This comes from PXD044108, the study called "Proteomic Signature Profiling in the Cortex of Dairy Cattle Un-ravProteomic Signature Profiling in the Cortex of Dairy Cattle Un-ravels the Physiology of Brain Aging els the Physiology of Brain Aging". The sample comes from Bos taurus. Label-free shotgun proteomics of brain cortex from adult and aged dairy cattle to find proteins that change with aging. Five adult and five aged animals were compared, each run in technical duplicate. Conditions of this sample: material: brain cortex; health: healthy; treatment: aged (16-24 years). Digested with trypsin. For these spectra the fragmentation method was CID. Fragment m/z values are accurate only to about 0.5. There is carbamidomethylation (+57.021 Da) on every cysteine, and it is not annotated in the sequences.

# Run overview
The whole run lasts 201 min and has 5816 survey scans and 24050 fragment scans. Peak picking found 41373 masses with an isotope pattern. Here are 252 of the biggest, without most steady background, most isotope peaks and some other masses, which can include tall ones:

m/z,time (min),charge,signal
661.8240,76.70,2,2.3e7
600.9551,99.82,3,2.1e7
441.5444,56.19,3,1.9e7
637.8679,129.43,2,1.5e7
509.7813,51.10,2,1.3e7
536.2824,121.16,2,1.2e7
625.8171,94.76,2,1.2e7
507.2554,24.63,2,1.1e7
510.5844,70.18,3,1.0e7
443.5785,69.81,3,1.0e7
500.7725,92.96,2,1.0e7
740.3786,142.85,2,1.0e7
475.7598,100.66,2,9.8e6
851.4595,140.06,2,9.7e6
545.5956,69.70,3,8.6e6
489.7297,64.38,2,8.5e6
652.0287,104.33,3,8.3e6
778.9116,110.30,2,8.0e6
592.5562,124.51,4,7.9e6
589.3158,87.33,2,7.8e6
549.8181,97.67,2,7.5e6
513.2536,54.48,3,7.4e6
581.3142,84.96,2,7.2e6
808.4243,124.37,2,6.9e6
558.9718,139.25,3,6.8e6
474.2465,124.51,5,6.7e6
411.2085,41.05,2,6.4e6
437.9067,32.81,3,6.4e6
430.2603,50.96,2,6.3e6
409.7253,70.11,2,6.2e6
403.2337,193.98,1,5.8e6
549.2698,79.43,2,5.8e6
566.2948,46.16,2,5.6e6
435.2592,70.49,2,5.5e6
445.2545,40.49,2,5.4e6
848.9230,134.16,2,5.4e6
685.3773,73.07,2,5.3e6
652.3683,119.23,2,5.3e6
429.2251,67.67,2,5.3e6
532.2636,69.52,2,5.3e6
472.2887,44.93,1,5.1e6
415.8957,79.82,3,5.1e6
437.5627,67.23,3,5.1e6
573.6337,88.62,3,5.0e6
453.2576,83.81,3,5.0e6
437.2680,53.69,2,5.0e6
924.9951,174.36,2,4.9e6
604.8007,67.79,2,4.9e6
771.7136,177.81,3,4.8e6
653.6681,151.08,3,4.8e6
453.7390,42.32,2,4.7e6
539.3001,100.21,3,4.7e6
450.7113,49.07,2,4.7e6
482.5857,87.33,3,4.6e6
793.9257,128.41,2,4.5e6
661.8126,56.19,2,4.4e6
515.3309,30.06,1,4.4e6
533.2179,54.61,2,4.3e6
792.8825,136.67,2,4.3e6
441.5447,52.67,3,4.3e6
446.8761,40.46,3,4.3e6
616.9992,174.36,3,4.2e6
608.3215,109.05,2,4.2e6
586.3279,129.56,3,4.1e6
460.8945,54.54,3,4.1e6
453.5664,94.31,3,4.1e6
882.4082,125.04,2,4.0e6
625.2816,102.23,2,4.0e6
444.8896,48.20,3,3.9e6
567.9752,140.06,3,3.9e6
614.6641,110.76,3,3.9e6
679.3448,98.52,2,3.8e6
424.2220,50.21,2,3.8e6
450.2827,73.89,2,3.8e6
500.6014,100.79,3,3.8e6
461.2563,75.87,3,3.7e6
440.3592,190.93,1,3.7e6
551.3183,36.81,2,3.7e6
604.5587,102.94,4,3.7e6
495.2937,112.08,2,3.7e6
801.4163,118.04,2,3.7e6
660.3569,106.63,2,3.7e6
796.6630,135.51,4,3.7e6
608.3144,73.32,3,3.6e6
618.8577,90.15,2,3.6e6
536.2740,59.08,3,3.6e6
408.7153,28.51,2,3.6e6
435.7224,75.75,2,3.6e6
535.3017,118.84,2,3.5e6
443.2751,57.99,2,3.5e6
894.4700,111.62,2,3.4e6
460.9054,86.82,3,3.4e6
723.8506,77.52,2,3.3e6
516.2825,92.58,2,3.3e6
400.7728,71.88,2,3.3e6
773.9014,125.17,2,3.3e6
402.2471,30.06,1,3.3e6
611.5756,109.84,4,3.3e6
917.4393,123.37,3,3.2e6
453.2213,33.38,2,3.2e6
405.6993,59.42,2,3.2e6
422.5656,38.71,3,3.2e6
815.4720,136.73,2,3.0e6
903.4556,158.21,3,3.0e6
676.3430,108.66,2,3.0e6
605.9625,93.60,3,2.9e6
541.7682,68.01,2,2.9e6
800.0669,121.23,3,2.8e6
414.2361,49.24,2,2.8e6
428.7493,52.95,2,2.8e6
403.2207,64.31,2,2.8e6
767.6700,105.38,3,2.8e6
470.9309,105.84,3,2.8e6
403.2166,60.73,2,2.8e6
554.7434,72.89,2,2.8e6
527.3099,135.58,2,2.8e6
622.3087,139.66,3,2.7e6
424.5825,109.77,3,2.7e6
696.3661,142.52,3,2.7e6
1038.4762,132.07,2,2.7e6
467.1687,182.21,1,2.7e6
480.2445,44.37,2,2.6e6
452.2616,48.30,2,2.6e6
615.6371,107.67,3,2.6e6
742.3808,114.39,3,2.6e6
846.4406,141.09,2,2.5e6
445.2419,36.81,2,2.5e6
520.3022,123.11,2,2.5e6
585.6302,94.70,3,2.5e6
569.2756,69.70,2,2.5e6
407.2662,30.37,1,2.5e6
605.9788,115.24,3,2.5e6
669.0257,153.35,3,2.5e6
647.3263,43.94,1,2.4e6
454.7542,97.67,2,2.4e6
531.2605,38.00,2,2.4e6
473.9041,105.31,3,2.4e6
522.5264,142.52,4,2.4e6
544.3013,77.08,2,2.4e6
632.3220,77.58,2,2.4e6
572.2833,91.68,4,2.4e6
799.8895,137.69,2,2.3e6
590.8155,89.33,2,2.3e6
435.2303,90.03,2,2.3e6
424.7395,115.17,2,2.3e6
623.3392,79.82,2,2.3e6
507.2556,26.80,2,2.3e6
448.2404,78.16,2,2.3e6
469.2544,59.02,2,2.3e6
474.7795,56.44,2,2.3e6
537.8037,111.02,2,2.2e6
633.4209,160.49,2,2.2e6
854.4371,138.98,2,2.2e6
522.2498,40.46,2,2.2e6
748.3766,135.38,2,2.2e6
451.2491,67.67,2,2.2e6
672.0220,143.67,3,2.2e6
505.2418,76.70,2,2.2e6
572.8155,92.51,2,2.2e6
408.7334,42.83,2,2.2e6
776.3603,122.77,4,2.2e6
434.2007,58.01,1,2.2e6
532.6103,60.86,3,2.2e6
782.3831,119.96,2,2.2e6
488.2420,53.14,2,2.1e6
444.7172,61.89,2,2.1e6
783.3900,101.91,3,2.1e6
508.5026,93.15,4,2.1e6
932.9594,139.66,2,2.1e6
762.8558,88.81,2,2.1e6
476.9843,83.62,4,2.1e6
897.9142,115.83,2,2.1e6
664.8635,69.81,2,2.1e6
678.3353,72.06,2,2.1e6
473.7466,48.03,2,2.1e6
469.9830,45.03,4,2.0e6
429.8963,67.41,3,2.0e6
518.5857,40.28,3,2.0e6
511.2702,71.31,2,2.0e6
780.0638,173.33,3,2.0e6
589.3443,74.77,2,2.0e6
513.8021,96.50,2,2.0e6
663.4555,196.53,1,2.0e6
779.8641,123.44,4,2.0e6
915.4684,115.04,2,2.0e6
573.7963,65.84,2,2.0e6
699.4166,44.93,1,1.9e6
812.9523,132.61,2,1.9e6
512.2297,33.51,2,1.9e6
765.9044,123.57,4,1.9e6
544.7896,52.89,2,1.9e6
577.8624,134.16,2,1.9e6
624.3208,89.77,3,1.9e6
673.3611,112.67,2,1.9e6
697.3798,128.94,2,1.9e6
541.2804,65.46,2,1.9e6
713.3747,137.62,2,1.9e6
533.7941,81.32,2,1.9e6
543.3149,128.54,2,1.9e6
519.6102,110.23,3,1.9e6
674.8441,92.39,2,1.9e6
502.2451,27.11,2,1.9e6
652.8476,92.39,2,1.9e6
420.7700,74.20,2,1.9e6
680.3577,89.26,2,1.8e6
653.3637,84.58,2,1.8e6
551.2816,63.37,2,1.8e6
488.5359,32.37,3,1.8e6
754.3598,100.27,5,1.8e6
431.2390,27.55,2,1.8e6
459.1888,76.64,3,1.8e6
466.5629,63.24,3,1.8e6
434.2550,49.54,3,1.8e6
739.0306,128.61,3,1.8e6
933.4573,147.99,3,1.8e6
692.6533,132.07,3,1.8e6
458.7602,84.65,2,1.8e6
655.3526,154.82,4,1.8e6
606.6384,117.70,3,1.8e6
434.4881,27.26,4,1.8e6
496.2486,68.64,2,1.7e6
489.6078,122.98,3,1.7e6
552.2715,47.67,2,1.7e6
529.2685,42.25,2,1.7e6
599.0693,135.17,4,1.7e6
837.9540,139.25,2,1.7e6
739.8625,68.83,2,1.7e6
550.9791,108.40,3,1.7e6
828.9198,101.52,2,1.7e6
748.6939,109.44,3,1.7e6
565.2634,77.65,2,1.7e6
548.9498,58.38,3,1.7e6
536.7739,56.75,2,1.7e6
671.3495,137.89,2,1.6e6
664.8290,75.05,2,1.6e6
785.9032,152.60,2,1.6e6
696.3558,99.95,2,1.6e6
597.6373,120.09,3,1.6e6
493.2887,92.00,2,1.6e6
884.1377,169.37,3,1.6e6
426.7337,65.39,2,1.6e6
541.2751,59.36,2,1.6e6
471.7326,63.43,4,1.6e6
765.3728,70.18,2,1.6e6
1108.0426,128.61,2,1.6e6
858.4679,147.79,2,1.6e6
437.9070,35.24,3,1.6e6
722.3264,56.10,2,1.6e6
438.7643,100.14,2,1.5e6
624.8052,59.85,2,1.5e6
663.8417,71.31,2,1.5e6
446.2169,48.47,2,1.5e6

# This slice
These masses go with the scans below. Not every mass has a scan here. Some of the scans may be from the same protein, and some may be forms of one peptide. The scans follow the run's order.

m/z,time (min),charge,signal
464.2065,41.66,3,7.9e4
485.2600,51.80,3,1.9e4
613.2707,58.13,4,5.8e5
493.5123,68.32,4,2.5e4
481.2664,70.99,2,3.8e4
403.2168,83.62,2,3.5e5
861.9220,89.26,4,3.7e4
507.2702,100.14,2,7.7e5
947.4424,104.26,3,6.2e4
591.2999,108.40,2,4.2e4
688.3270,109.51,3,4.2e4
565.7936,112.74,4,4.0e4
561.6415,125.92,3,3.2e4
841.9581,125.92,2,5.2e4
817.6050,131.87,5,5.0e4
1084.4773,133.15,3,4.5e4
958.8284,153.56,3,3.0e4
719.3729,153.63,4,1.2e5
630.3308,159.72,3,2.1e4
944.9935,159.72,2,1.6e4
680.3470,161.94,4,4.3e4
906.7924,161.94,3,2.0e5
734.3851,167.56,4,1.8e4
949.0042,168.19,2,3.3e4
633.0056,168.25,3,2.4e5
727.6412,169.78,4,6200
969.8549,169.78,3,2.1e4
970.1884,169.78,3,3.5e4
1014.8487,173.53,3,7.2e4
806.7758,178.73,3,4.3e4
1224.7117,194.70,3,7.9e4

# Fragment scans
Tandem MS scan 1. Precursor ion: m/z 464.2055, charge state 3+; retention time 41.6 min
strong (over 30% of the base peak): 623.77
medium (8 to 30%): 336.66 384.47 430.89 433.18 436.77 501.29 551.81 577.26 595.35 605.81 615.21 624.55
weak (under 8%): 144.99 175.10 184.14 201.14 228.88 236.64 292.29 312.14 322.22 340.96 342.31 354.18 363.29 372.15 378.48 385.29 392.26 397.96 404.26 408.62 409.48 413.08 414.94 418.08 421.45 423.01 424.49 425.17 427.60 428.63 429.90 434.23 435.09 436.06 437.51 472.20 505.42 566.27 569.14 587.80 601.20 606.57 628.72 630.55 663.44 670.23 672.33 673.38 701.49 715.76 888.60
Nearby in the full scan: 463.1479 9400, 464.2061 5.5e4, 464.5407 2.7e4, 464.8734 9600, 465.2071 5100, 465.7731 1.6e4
Best candidate: GSGSTISEAECHR - 0.99
Assigned peaks:
y1 175.10
y2 312.14
y3 472.20
y4 601.20
y5 672.33
y5(2+) 336.66
y8(2+) 501.29
y9(2+) 551.81
y10(2+) 595.35
y11(2+) 623.77
b2 144.99
b5-H2O 372.15
y11-H2O(2+) or y11-NH3(2+) 615.21
y5 M+1 673.38

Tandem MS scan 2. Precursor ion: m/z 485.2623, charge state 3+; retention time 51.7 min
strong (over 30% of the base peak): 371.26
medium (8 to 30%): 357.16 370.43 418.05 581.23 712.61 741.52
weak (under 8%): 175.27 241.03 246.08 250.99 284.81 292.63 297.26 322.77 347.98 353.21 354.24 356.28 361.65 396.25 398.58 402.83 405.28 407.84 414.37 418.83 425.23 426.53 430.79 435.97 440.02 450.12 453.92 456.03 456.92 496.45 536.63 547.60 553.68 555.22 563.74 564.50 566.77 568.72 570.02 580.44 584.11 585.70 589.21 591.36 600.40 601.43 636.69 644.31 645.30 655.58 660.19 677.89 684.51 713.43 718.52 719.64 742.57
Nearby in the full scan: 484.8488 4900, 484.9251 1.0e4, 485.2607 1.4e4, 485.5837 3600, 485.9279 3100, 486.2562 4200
Best candidate: RQEAVQPPVSDAR with an M+1 precursor - 0.99
Assigned peaks:
y1 175.27
y7 741.52
y7(2+) 371.26
b3 414.37
b6 712.61
b6(2+) 357.16
b6 M+1 713.43
y7 M+1 742.57

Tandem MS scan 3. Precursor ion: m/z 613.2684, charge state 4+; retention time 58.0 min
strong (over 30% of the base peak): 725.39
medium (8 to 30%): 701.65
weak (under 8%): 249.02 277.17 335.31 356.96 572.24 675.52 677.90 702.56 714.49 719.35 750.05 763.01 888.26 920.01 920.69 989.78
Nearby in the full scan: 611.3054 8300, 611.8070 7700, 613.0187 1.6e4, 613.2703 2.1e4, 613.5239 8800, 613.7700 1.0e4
Best candidate: YLAADKDGNVTCEHEAPGADCR with an M+1 precursor - 0.50; YLAADKDGN[Deamidated]VTCEHEAPGADCR - 0.30; another sequence or form - 0.20
Deamidation and a 13C precursor both add about 1 Da.
Assigned peaks, assuming the first:
y2 335.31
y6 675.52
y18(3+) 677.90
y20(3+) 725.39
y21(3+) 763.01
b2 277.17
b16(2+) 888.26
a9 920.69
y19(3+) or y12(2+) 701.65

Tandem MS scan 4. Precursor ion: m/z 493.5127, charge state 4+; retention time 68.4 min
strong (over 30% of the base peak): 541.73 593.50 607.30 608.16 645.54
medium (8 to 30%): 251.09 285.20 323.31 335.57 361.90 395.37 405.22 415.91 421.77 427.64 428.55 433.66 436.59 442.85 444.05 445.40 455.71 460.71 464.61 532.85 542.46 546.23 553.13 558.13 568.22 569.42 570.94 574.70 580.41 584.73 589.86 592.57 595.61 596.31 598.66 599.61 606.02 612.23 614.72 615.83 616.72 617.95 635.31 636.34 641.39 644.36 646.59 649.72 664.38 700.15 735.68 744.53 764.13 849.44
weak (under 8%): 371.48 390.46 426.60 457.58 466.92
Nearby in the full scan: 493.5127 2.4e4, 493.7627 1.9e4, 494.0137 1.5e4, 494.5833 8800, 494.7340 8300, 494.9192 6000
Best candidate: HLNLEHHSNMIAEAVKK - 0.99
Assigned peaks:
y4 445.40
y6 645.54
y11(2+) 614.72
b6 744.53
b9(2+) 541.73
b12(3+) 466.92
b13(2+) 764.13
b10(2+) or b5 607.30
y6 M+1 646.59

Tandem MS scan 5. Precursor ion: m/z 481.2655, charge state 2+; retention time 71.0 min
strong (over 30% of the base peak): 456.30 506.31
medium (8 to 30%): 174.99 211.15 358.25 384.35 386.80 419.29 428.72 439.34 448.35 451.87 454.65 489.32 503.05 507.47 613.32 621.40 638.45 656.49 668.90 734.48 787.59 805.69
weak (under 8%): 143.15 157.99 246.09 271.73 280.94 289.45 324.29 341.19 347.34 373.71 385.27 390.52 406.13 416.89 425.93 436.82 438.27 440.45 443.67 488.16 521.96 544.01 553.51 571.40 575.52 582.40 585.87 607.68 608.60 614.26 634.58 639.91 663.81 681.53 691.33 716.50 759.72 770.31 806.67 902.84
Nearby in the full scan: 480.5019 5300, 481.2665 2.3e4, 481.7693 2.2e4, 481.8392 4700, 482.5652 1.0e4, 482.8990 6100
Best candidate: RALDLSMR - 0.99
Assigned peaks:
y4 506.31
y5 621.40
y6 734.48
b4 456.30
b6 656.49
b7 787.59
y4-NH3 489.32
y6-H2O 716.50
b2-NH3 211.15
b3-NH3 324.29
b4-H2O 438.27
b4-NH3 439.34
b6-H2O 638.45
b4-NH3 M+1 440.45
y4 M+1 507.47

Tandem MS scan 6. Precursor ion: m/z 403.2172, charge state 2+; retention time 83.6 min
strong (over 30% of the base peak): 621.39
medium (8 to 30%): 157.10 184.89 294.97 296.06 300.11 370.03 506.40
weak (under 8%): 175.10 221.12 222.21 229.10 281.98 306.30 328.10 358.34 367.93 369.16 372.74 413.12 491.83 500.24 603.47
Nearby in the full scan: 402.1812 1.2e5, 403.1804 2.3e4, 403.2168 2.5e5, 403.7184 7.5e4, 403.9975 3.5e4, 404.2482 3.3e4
Against scan 5, the neutral mass is about 156.10 Da lighter. Shared peaks include scan 5's y4 and y5. Shifted by that mass: scan 5's b4 to 300.11 (b3 here), b6 to 500.24 (b5 here).
Best candidate: ALDLSMR - 0.99
Assigned peaks:
y1 175.10
y2 306.30
y4 506.40
y5 621.39
y6(2+) 367.93
b2 184.89
b3 300.11
b5 500.24
a2 or y1-H2O 157.10

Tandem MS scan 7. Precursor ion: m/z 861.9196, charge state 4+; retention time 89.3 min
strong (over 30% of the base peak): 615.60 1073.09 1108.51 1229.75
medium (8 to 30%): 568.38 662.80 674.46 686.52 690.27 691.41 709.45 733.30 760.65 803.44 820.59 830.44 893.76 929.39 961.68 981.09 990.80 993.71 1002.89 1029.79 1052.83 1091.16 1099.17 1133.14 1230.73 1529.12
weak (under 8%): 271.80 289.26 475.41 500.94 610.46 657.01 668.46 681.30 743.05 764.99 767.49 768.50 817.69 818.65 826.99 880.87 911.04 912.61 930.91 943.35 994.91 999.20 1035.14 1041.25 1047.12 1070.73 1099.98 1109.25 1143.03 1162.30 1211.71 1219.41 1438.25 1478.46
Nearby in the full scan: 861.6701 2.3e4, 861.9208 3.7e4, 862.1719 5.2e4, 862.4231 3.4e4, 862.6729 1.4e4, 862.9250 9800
Best candidate: RGTVEGSVQEVQ[Deamidated]EEKEAEASAPALQEESSVNR - 0.45; RGTVEGSVQ[Deamidated]EVQEEKEAEASAPALQEESSVNR - 0.30; another sequence or form - 0.25
Localization is not certain.
Assigned peaks, assuming the first:
y2 289.26
y4 475.41
y7 820.59
y11 1229.75
y11(2+) 615.60
b17(2+) 929.39
b19(2+) 1029.79
b20(2+) 1073.09
b21(2+) 1108.51
b29(2+) 1529.12
y6-NH3 674.46
y7-NH3 803.44
y11-H2O 1211.71
b31(3+) or y31-H2O(3+) 1091.16
y11 M+1 1230.73

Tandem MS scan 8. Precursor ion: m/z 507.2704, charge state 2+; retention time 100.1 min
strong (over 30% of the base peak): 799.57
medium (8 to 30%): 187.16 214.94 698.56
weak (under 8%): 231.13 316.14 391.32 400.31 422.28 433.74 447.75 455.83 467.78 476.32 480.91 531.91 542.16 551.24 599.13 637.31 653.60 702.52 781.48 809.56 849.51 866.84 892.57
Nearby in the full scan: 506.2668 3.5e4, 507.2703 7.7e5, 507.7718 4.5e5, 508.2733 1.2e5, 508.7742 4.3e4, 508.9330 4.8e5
Best candidate: TITFEQFK - 0.99
Assigned peaks:
y3 422.28
y4 551.24
y5 698.56
y6 799.57
y6(2+) 400.31
b2 214.94
b3 316.14
y6-H2O 781.48
y6-H2O(2+) 391.32
y7-H2O(2+) 447.75
a2 187.16

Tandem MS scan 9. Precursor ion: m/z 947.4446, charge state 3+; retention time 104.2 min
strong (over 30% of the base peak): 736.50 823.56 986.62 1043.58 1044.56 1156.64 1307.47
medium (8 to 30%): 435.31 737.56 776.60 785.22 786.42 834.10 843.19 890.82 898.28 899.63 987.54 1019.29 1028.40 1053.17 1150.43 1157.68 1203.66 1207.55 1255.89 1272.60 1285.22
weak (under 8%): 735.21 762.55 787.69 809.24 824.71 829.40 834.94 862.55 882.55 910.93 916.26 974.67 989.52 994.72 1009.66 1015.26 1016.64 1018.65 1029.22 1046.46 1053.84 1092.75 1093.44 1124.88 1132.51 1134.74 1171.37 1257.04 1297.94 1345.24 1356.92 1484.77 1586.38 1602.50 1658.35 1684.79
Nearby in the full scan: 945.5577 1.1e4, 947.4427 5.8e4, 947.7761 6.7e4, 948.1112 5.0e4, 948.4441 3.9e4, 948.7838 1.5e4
Best candidate: VQAENDFGKGPEPDTVIGYSGEDYPR - 0.99
Assigned peaks:
y3 435.31
y6 736.50
y7 823.56
y8 986.62
y9 1043.58
y10 1156.64
y11 1255.89
y12 1356.92
y14(2+) 785.22
y16(2+) 898.28
y19(2+) 1019.29
y20(2+) 1092.75
y21(2+) 1150.43
y22(2+) 1207.55
y24(2+) 1307.47
b9 989.52
b10 1046.46
b12 1272.60
b14 1484.77
b16 1684.79
b16(2+) 843.19
b17(2+) 899.63
b19(2+) 1009.66
b20(2+) 1053.17
b23(2+) 1203.66
b24(2+) 1285.22
b16-H2O(2+) 834.10
b17-H2O(2+) 890.82
a10 1018.65
y6 M+1 737.56
y7 M+1 824.71
y8 M+1 987.54
y9 M+1 1044.56
y10 M+1 1157.68
y11 M+1 1257.04

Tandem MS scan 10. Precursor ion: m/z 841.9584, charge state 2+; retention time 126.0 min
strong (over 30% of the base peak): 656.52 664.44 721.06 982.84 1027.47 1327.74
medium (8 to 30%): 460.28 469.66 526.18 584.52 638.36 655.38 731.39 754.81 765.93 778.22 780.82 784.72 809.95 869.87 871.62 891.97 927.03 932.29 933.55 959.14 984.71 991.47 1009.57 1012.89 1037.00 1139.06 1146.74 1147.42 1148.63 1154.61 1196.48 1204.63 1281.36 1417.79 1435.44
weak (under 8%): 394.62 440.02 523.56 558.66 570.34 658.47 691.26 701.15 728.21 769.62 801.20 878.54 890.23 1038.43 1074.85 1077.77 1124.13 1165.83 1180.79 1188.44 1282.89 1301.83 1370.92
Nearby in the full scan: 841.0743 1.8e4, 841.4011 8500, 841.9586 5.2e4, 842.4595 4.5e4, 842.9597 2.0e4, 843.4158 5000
Best candidate: IEIPMDLSQPPTITK - 0.99
Assigned peaks:
y6 656.52
y7 784.72
y8 871.62
y9 984.71
y12 1327.74
y12(2+) 664.44
y13(2+) 721.06
b5 584.52
b9 1027.47
y6-H2O 638.36
b9-H2O 1009.57
b11-NH3 1204.63
b13-H2O 1417.79

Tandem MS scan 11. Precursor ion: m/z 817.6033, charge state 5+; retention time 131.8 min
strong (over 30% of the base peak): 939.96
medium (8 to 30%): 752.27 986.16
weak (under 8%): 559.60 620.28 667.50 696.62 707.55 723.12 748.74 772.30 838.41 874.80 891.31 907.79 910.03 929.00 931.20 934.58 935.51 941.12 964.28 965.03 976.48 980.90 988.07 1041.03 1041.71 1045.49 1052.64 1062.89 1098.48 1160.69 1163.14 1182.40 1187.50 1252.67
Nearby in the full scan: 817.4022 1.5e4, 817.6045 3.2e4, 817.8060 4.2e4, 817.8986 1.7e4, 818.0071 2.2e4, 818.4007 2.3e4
Best candidate: AASVPVEFQEHHLSEVQNMASEEKLEQVLSSMKENK with an M+1 precursor - 0.30; AASVPVEFQEHHLSEVQN[Deamidated]MASEEKLEQVLSSMKENK - 0.15; another sequence or form - 0.55
Assigned peaks, assuming the first:
y16(2+) 939.96
y19(2+) 1098.48

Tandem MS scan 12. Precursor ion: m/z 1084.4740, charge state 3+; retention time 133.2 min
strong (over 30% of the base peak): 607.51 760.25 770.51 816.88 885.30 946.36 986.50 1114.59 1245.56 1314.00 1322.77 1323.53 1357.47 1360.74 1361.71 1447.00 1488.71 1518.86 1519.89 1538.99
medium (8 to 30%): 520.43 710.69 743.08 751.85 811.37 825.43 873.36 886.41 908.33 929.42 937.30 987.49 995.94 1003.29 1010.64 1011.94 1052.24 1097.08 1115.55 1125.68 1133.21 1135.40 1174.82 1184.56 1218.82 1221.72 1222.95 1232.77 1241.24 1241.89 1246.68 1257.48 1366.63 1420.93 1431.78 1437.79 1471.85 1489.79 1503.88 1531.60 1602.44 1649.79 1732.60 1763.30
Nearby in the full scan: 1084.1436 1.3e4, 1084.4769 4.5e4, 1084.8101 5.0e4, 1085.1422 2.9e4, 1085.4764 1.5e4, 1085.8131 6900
Best candidate: VSQGHNGDLYFSNVMLQDMQTDYSCNAR with an M+1 precursor - 0.80; another sequence or form - 0.20
Assigned peaks:
y4 520.43
y5 607.51
y6 770.51
y7 885.30
y8 986.50
y9 1114.59
y10 1245.56
y11 1360.74
y12 1488.71
b11 1218.82
b13(2+) 710.69
b14 1518.86
b14(2+) 760.25
b15 1649.79
b15(2+) 825.43
b17(2+) 946.36
b20(2+) 1133.21
b22(2+) 1241.24
b23(2+) 1322.77
b27(2+) 1538.99
b17-H2O(2+) 937.30
b21-H2O(2+) 1174.82
b24-H2O(2+) 1357.47
y7 M+1 886.41
y8 M+1 987.49
y9 M+1 1115.55
y10 M+1 1246.68
y11 M+1 1361.71
y12 M+1 1489.79
b14 M+1 1519.89

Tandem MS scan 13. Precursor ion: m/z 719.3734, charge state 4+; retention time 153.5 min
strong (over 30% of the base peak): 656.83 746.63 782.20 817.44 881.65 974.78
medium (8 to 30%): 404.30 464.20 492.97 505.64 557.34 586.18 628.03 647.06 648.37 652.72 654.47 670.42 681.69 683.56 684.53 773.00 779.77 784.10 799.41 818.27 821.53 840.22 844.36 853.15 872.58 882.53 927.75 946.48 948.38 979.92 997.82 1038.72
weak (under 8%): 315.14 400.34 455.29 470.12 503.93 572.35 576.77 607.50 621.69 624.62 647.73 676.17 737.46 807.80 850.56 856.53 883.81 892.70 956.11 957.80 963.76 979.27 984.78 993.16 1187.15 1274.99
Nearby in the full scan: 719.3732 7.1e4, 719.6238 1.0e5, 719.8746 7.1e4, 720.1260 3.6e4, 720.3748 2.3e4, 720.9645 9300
Best candidate: RLSLEAEGAGEGAAAAGAELSALEEAFRK - 0.99
Assigned peaks:
y11(2+) 647.06
y14(2+) 746.63
y15(2+) 782.20
y16(2+) 817.44
y17(2+) 853.15
y18(2+) 881.65
y20(2+) 974.78
y22(2+) 1038.72
y26(3+) 840.22
b4 470.12
b6 670.42
b7 799.41
b7(2+) 400.34
b9(2+) 464.20
b10(2+) 492.97
b11(2+) 557.34
b12(2+) 586.18
b14(2+) 656.83
y14-H2O(2+) 737.46
y15-H2O(2+) 773.00
y18-H2O(2+) 872.58
b15-H2O(2+) 683.56
y8-NH3 or y19(2+) 946.48

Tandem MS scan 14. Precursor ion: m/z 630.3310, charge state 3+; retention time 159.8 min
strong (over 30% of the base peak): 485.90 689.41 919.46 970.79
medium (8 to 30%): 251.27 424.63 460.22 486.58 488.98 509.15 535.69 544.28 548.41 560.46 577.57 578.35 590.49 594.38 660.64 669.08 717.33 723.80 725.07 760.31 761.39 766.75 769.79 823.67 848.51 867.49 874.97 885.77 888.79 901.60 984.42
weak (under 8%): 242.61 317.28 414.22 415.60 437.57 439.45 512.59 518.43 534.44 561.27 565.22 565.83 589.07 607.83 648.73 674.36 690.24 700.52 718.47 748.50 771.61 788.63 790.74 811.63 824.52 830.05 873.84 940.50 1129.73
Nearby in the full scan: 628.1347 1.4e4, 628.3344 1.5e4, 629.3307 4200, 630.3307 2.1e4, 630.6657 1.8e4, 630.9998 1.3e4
Best candidate: EMVFEVLAPLAENDAIK - 0.90
Assigned peaks:
y5 560.46
y6 689.41
y7 760.31
y8(2+) 437.57
y9 970.79
y9(2+) 485.90
b7 848.51
b8 919.46
b8(2+) 460.22
b9(2+) 509.15
b10 1129.73
b6-H2O 717.33
b8-H2O 901.60
y6 M+1 690.24
y7 M+1 761.39

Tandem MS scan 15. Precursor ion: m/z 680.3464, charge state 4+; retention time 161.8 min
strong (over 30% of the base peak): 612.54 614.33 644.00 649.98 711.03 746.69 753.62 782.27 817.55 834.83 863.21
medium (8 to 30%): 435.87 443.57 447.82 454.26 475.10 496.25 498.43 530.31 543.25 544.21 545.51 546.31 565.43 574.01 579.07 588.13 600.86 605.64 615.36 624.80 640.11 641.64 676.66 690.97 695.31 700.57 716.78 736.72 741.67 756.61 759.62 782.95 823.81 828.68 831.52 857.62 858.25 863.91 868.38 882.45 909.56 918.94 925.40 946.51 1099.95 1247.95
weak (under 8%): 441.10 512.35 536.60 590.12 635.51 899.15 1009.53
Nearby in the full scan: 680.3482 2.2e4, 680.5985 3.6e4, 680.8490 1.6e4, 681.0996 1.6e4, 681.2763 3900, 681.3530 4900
Compared with scan 13, this peptide measures about 156.11 Da lighter. Recurring here: scan 13's y14(2+), y15(2+) and y16(2+).
Best candidate: LSLEAEGAGEGAAAAGAELSALEEAFRK - 0.90
Assigned peaks:
y13(2+) 711.03
y14(2+) 746.69
y15(2+) 782.27
y16(2+) 817.55
b4 443.57
b7 700.57
b9 828.68
b14(2+) 614.33
b15(2+) 649.98
b19(2+) 834.83
b24(2+) 1099.95
b14-H2O(2+) 605.64
b8-H2O or y24-H2O(3+) 753.62

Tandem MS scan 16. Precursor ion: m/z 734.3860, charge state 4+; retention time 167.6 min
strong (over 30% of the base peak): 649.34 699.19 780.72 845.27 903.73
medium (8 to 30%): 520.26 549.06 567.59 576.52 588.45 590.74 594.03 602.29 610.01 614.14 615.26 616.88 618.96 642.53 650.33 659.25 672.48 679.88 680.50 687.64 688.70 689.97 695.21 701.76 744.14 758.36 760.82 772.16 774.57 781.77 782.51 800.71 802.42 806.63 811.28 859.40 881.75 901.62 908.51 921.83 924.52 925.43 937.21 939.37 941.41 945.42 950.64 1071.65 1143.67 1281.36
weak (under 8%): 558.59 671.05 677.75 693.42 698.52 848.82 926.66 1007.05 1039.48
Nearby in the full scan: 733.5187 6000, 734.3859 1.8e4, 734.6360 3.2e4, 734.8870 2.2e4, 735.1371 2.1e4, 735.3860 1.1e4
Best candidate: INMCGLTTKNLEYVATSIHEAVTKIQ - 0.99
Assigned peaks:
y5 588.45
y6 659.25
y8 925.43
y12(2+) 649.34
y13(2+) 699.19
y14(2+) 780.72
y15(2+) 845.27
y16(2+) 901.62
y8-NH3 908.51

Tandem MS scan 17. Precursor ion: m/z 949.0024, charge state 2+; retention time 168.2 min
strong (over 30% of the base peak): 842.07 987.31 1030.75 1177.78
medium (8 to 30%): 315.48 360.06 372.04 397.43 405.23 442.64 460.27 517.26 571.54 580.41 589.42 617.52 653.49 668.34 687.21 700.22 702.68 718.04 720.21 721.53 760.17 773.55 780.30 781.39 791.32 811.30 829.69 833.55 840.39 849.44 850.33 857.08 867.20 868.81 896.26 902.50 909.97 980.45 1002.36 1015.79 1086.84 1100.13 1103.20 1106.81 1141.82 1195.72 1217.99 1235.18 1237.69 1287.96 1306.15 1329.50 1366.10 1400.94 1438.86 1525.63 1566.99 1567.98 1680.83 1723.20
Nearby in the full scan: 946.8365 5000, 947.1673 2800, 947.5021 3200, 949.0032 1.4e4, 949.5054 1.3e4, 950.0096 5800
Best candidate: TITFEQFKEALEELAK - 0.99
Assigned peaks:
y4 460.27
y5 589.42
y6 702.68
y7 773.55
y8 902.50
y9 1030.75
y10 1177.78
y11(2+) 653.49
y12(2+) 718.04
y14(2+) 842.07
b10 1195.72
b13 1566.99
b7-H2O 849.44
b7-NH3 850.33

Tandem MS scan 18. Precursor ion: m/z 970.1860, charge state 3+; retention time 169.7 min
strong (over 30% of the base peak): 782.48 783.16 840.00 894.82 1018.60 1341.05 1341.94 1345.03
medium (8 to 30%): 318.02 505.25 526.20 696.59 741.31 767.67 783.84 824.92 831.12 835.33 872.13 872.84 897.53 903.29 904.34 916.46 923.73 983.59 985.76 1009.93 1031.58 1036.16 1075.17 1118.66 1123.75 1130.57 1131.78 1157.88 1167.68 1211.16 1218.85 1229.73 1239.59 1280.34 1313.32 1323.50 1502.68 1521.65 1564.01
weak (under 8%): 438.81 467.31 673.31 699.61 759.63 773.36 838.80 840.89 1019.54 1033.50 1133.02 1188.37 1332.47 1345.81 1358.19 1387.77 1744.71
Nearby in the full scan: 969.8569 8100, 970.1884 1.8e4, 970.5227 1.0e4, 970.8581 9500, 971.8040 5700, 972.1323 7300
Best candidate: IIGFGSALLEEVDPNPANFVGAGIIHTR with an M+1 precursor - 0.85; another sequence or form - 0.15
Assigned peaks:
y6 696.59
y7 767.67
y9 923.73
y15 1564.01
y15(2+) 782.48
y16(2+) 840.00
y19(2+) 1018.60
y20(2+) 1075.17
y21(2+) 1131.78
y26(2+) 1341.05
y26(3+) 894.82
b8 759.63
b9 872.84
b11 1130.57
b12 1229.73
b13 1345.03
y16-H2O(2+) 831.12
y26-H2O(2+) 1332.47
b10-H2O 983.59
y24(2+) or b25-H2O(2+) 1239.59

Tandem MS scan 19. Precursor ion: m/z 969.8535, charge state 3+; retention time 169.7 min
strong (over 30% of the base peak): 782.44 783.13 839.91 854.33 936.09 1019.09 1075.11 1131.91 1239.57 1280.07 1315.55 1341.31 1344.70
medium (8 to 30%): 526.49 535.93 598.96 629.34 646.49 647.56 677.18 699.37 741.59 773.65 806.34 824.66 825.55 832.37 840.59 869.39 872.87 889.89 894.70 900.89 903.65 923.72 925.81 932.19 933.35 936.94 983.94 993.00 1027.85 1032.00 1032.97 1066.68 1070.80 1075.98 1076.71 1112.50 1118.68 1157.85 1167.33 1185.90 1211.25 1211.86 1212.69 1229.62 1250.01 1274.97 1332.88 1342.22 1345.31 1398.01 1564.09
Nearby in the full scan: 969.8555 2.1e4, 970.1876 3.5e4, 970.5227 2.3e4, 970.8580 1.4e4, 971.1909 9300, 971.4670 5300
Best candidate: IIGFGSALLEEVDPNPANFVGAGIIHTR - 0.99
Assigned peaks:
y4 526.49
y8 824.66
y9 923.72
y10 1070.80
y10(2+) 535.93
y13(2+) 677.18
y15 1564.09
y15(2+) 782.44
y16(2+) 839.91
y17(2+) 889.89
y20(2+) 1075.11
y21(2+) 1131.91
y22(2+) 1167.33
y26(2+) 1341.31
y26(3+) 894.70
y27(2+) 1398.01
b7 646.49
b12 1229.62
b13 1344.70
b19(2+) 993.00
b8-H2O 741.59
y24(2+) or b25-H2O(2+) 1239.57
y8 M+1 825.55

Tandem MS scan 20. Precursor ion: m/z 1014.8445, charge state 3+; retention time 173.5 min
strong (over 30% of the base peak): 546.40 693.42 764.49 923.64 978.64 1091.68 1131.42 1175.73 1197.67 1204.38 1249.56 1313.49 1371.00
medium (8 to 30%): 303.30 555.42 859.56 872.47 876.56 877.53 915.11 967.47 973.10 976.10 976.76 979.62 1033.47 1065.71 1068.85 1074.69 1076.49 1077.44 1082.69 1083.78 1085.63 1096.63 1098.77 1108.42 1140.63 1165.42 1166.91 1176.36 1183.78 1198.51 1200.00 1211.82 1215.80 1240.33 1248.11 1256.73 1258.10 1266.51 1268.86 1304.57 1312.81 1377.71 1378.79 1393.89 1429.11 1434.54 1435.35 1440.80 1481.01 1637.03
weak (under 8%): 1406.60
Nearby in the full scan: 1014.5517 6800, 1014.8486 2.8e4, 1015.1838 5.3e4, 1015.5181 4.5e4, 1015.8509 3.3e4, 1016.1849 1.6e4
Best candidate: PADEISVDRDVPWGVDSLITLAFQDQR - 0.99
Assigned peaks:
y2 303.30
y4 546.40
y5 693.42
y6 764.49
y7 877.53
y8 978.64
y9 1091.68
y16(2+) 923.64
y17(2+) 973.10
y21(2+) 1215.80
b11 1197.67
b15 1637.03
b16(2+) 876.56
b18(2+) 976.76
b19(2+) 1033.47
b20(2+) 1083.78
b22(2+) 1175.73
b23(2+) 1249.56
b24(2+) 1313.49
b25(2+) 1371.00
y7-H2O 859.56
b21-H2O(2+) 1131.42
b23-H2O(2+) 1240.33
y9-NH3 or b20-H2O(2+) 1074.69
y8 M+1 979.62
b11 M+1 1198.51

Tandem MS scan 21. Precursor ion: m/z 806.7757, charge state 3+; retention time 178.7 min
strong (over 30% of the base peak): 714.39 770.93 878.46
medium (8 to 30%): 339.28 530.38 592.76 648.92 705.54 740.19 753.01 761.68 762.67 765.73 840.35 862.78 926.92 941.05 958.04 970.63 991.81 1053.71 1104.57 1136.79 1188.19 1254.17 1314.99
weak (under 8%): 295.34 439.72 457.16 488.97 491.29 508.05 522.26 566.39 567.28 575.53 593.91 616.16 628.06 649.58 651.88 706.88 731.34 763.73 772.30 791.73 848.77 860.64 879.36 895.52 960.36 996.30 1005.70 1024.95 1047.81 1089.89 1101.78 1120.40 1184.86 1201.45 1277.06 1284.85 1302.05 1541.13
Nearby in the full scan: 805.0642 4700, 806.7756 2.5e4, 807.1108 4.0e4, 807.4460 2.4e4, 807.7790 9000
Best candidate: IQGSGILQVFASLLIPQSSCTAK - 0.90
Assigned peaks:
y5 566.39
y8 878.46
y9 991.81
y10 1104.57
b13 1314.99
b14(2+) 714.39
b15 1541.13
b15(2+) 770.93
b18(2+) 926.92
b19(2+) 970.63
b22(2+) 1136.79
y8-H2O 860.64
y14-H2O(2+) 753.01
b12-H2O(2+) 592.76
b13-H2O(2+) 648.92
b14-H2O(2+) 705.54
y8 M+1 879.36

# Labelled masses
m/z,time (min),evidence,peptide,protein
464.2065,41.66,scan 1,GSGSTISEAECHR,PHF24
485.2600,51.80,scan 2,RQEAVQPPVSDAR with an M+1 precursor,WASF3
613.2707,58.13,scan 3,YLAADKDGNVTCEHEAPGADCR with an M+1 precursor (only a guess),"FSCN1, if the peptide is right"
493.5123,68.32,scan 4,HLNLEHHSNMIAEAVKK,IDH3B
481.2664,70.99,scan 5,RALDLSMR,UQCRB
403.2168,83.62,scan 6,ALDLSMR,UQCRB
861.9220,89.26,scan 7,RGTVEGSVQEVQ[Deamidated]EEKEAEASAPALQEESSVNR (only a guess),"PHF24, if the peptide is right"
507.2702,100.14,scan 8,TITFEQFK,TPPP
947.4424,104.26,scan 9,VQAENDFGKGPEPDTVIGYSGEDYPR,NFASC
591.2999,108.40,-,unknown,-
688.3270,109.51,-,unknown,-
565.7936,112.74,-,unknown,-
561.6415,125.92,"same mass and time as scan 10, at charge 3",IEIPMDLSQPPTITK,NFASC
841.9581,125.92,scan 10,IEIPMDLSQPPTITK,NFASC
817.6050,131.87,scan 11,AASVPVEFQEHHLSEVQNMASEEKLEQVLSSMKENK with an M+1 precursor (only a guess),"IDH3B, if the peptide is right"
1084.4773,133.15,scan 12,VSQGHNGDLYFSNVMLQDMQTDYSCNAR with an M+1 precursor (uncertain),"NFASC, if the peptide is right"
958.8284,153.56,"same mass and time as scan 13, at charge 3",RLSLEAEGAGEGAAAAGAELSALEEAFRK,TPPP
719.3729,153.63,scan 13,RLSLEAEGAGEGAAAAGAELSALEEAFRK,TPPP
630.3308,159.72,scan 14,EMVFEVLAPLAENDAIK,RAP1GDS1
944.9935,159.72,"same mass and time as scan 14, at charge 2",EMVFEVLAPLAENDAIK,RAP1GDS1
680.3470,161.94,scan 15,LSLEAEGAGEGAAAAGAELSALEEAFRK,TPPP
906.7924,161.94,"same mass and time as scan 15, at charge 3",LSLEAEGAGEGAAAAGAELSALEEAFRK,TPPP
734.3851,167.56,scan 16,INMCGLTTKNLEYVATSIHEAVTKIQ,GOT1
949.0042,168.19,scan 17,TITFEQFKEALEELAK,TPPP
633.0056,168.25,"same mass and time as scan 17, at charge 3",TITFEQFKEALEELAK,TPPP
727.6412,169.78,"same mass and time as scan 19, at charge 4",IIGFGSALLEEVDPNPANFVGAGIIHTR,AP2A2
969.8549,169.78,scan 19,IIGFGSALLEEVDPNPANFVGAGIIHTR,AP2A2
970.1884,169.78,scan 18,IIGFGSALLEEVDPNPANFVGAGIIHTR with an M+1 precursor,AP2A2
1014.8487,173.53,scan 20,PADEISVDRDVPWGVDSLITLAFQDQR,FSCN1
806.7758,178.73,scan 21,IQGSGILQVFASLLIPQSSCTAK,RAP1GDS1
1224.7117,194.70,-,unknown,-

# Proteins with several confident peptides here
- Scans 5 and 6: 2 peptides of Cytochrome b-c1 complex subunit 7 (UQCRB, P00129). These scans cover residues 65-72 of its 111 residues.
- Scans 8, 13, 15 and 17: 4 peptides of Tubulin polymerization-promoting protein (TPPP, Q27957). These scans cover residues 28-56 and 109-124 of its 218 residues.
- Scans 9 and 10: 2 peptides of Neurofascin (NFASC, A0A3Q1MAZ6). These scans cover residues 126-140 and 913-938 of its 1290 residues. Scan 12 may belong here too.
- Scans 14 and 21: 2 peptides of Rap1 GTPase-GDP dissociation stimulator 1 (RAP1GDS1, Q04173). These scans cover residues 45-67 and 243-259 of its 608 residues.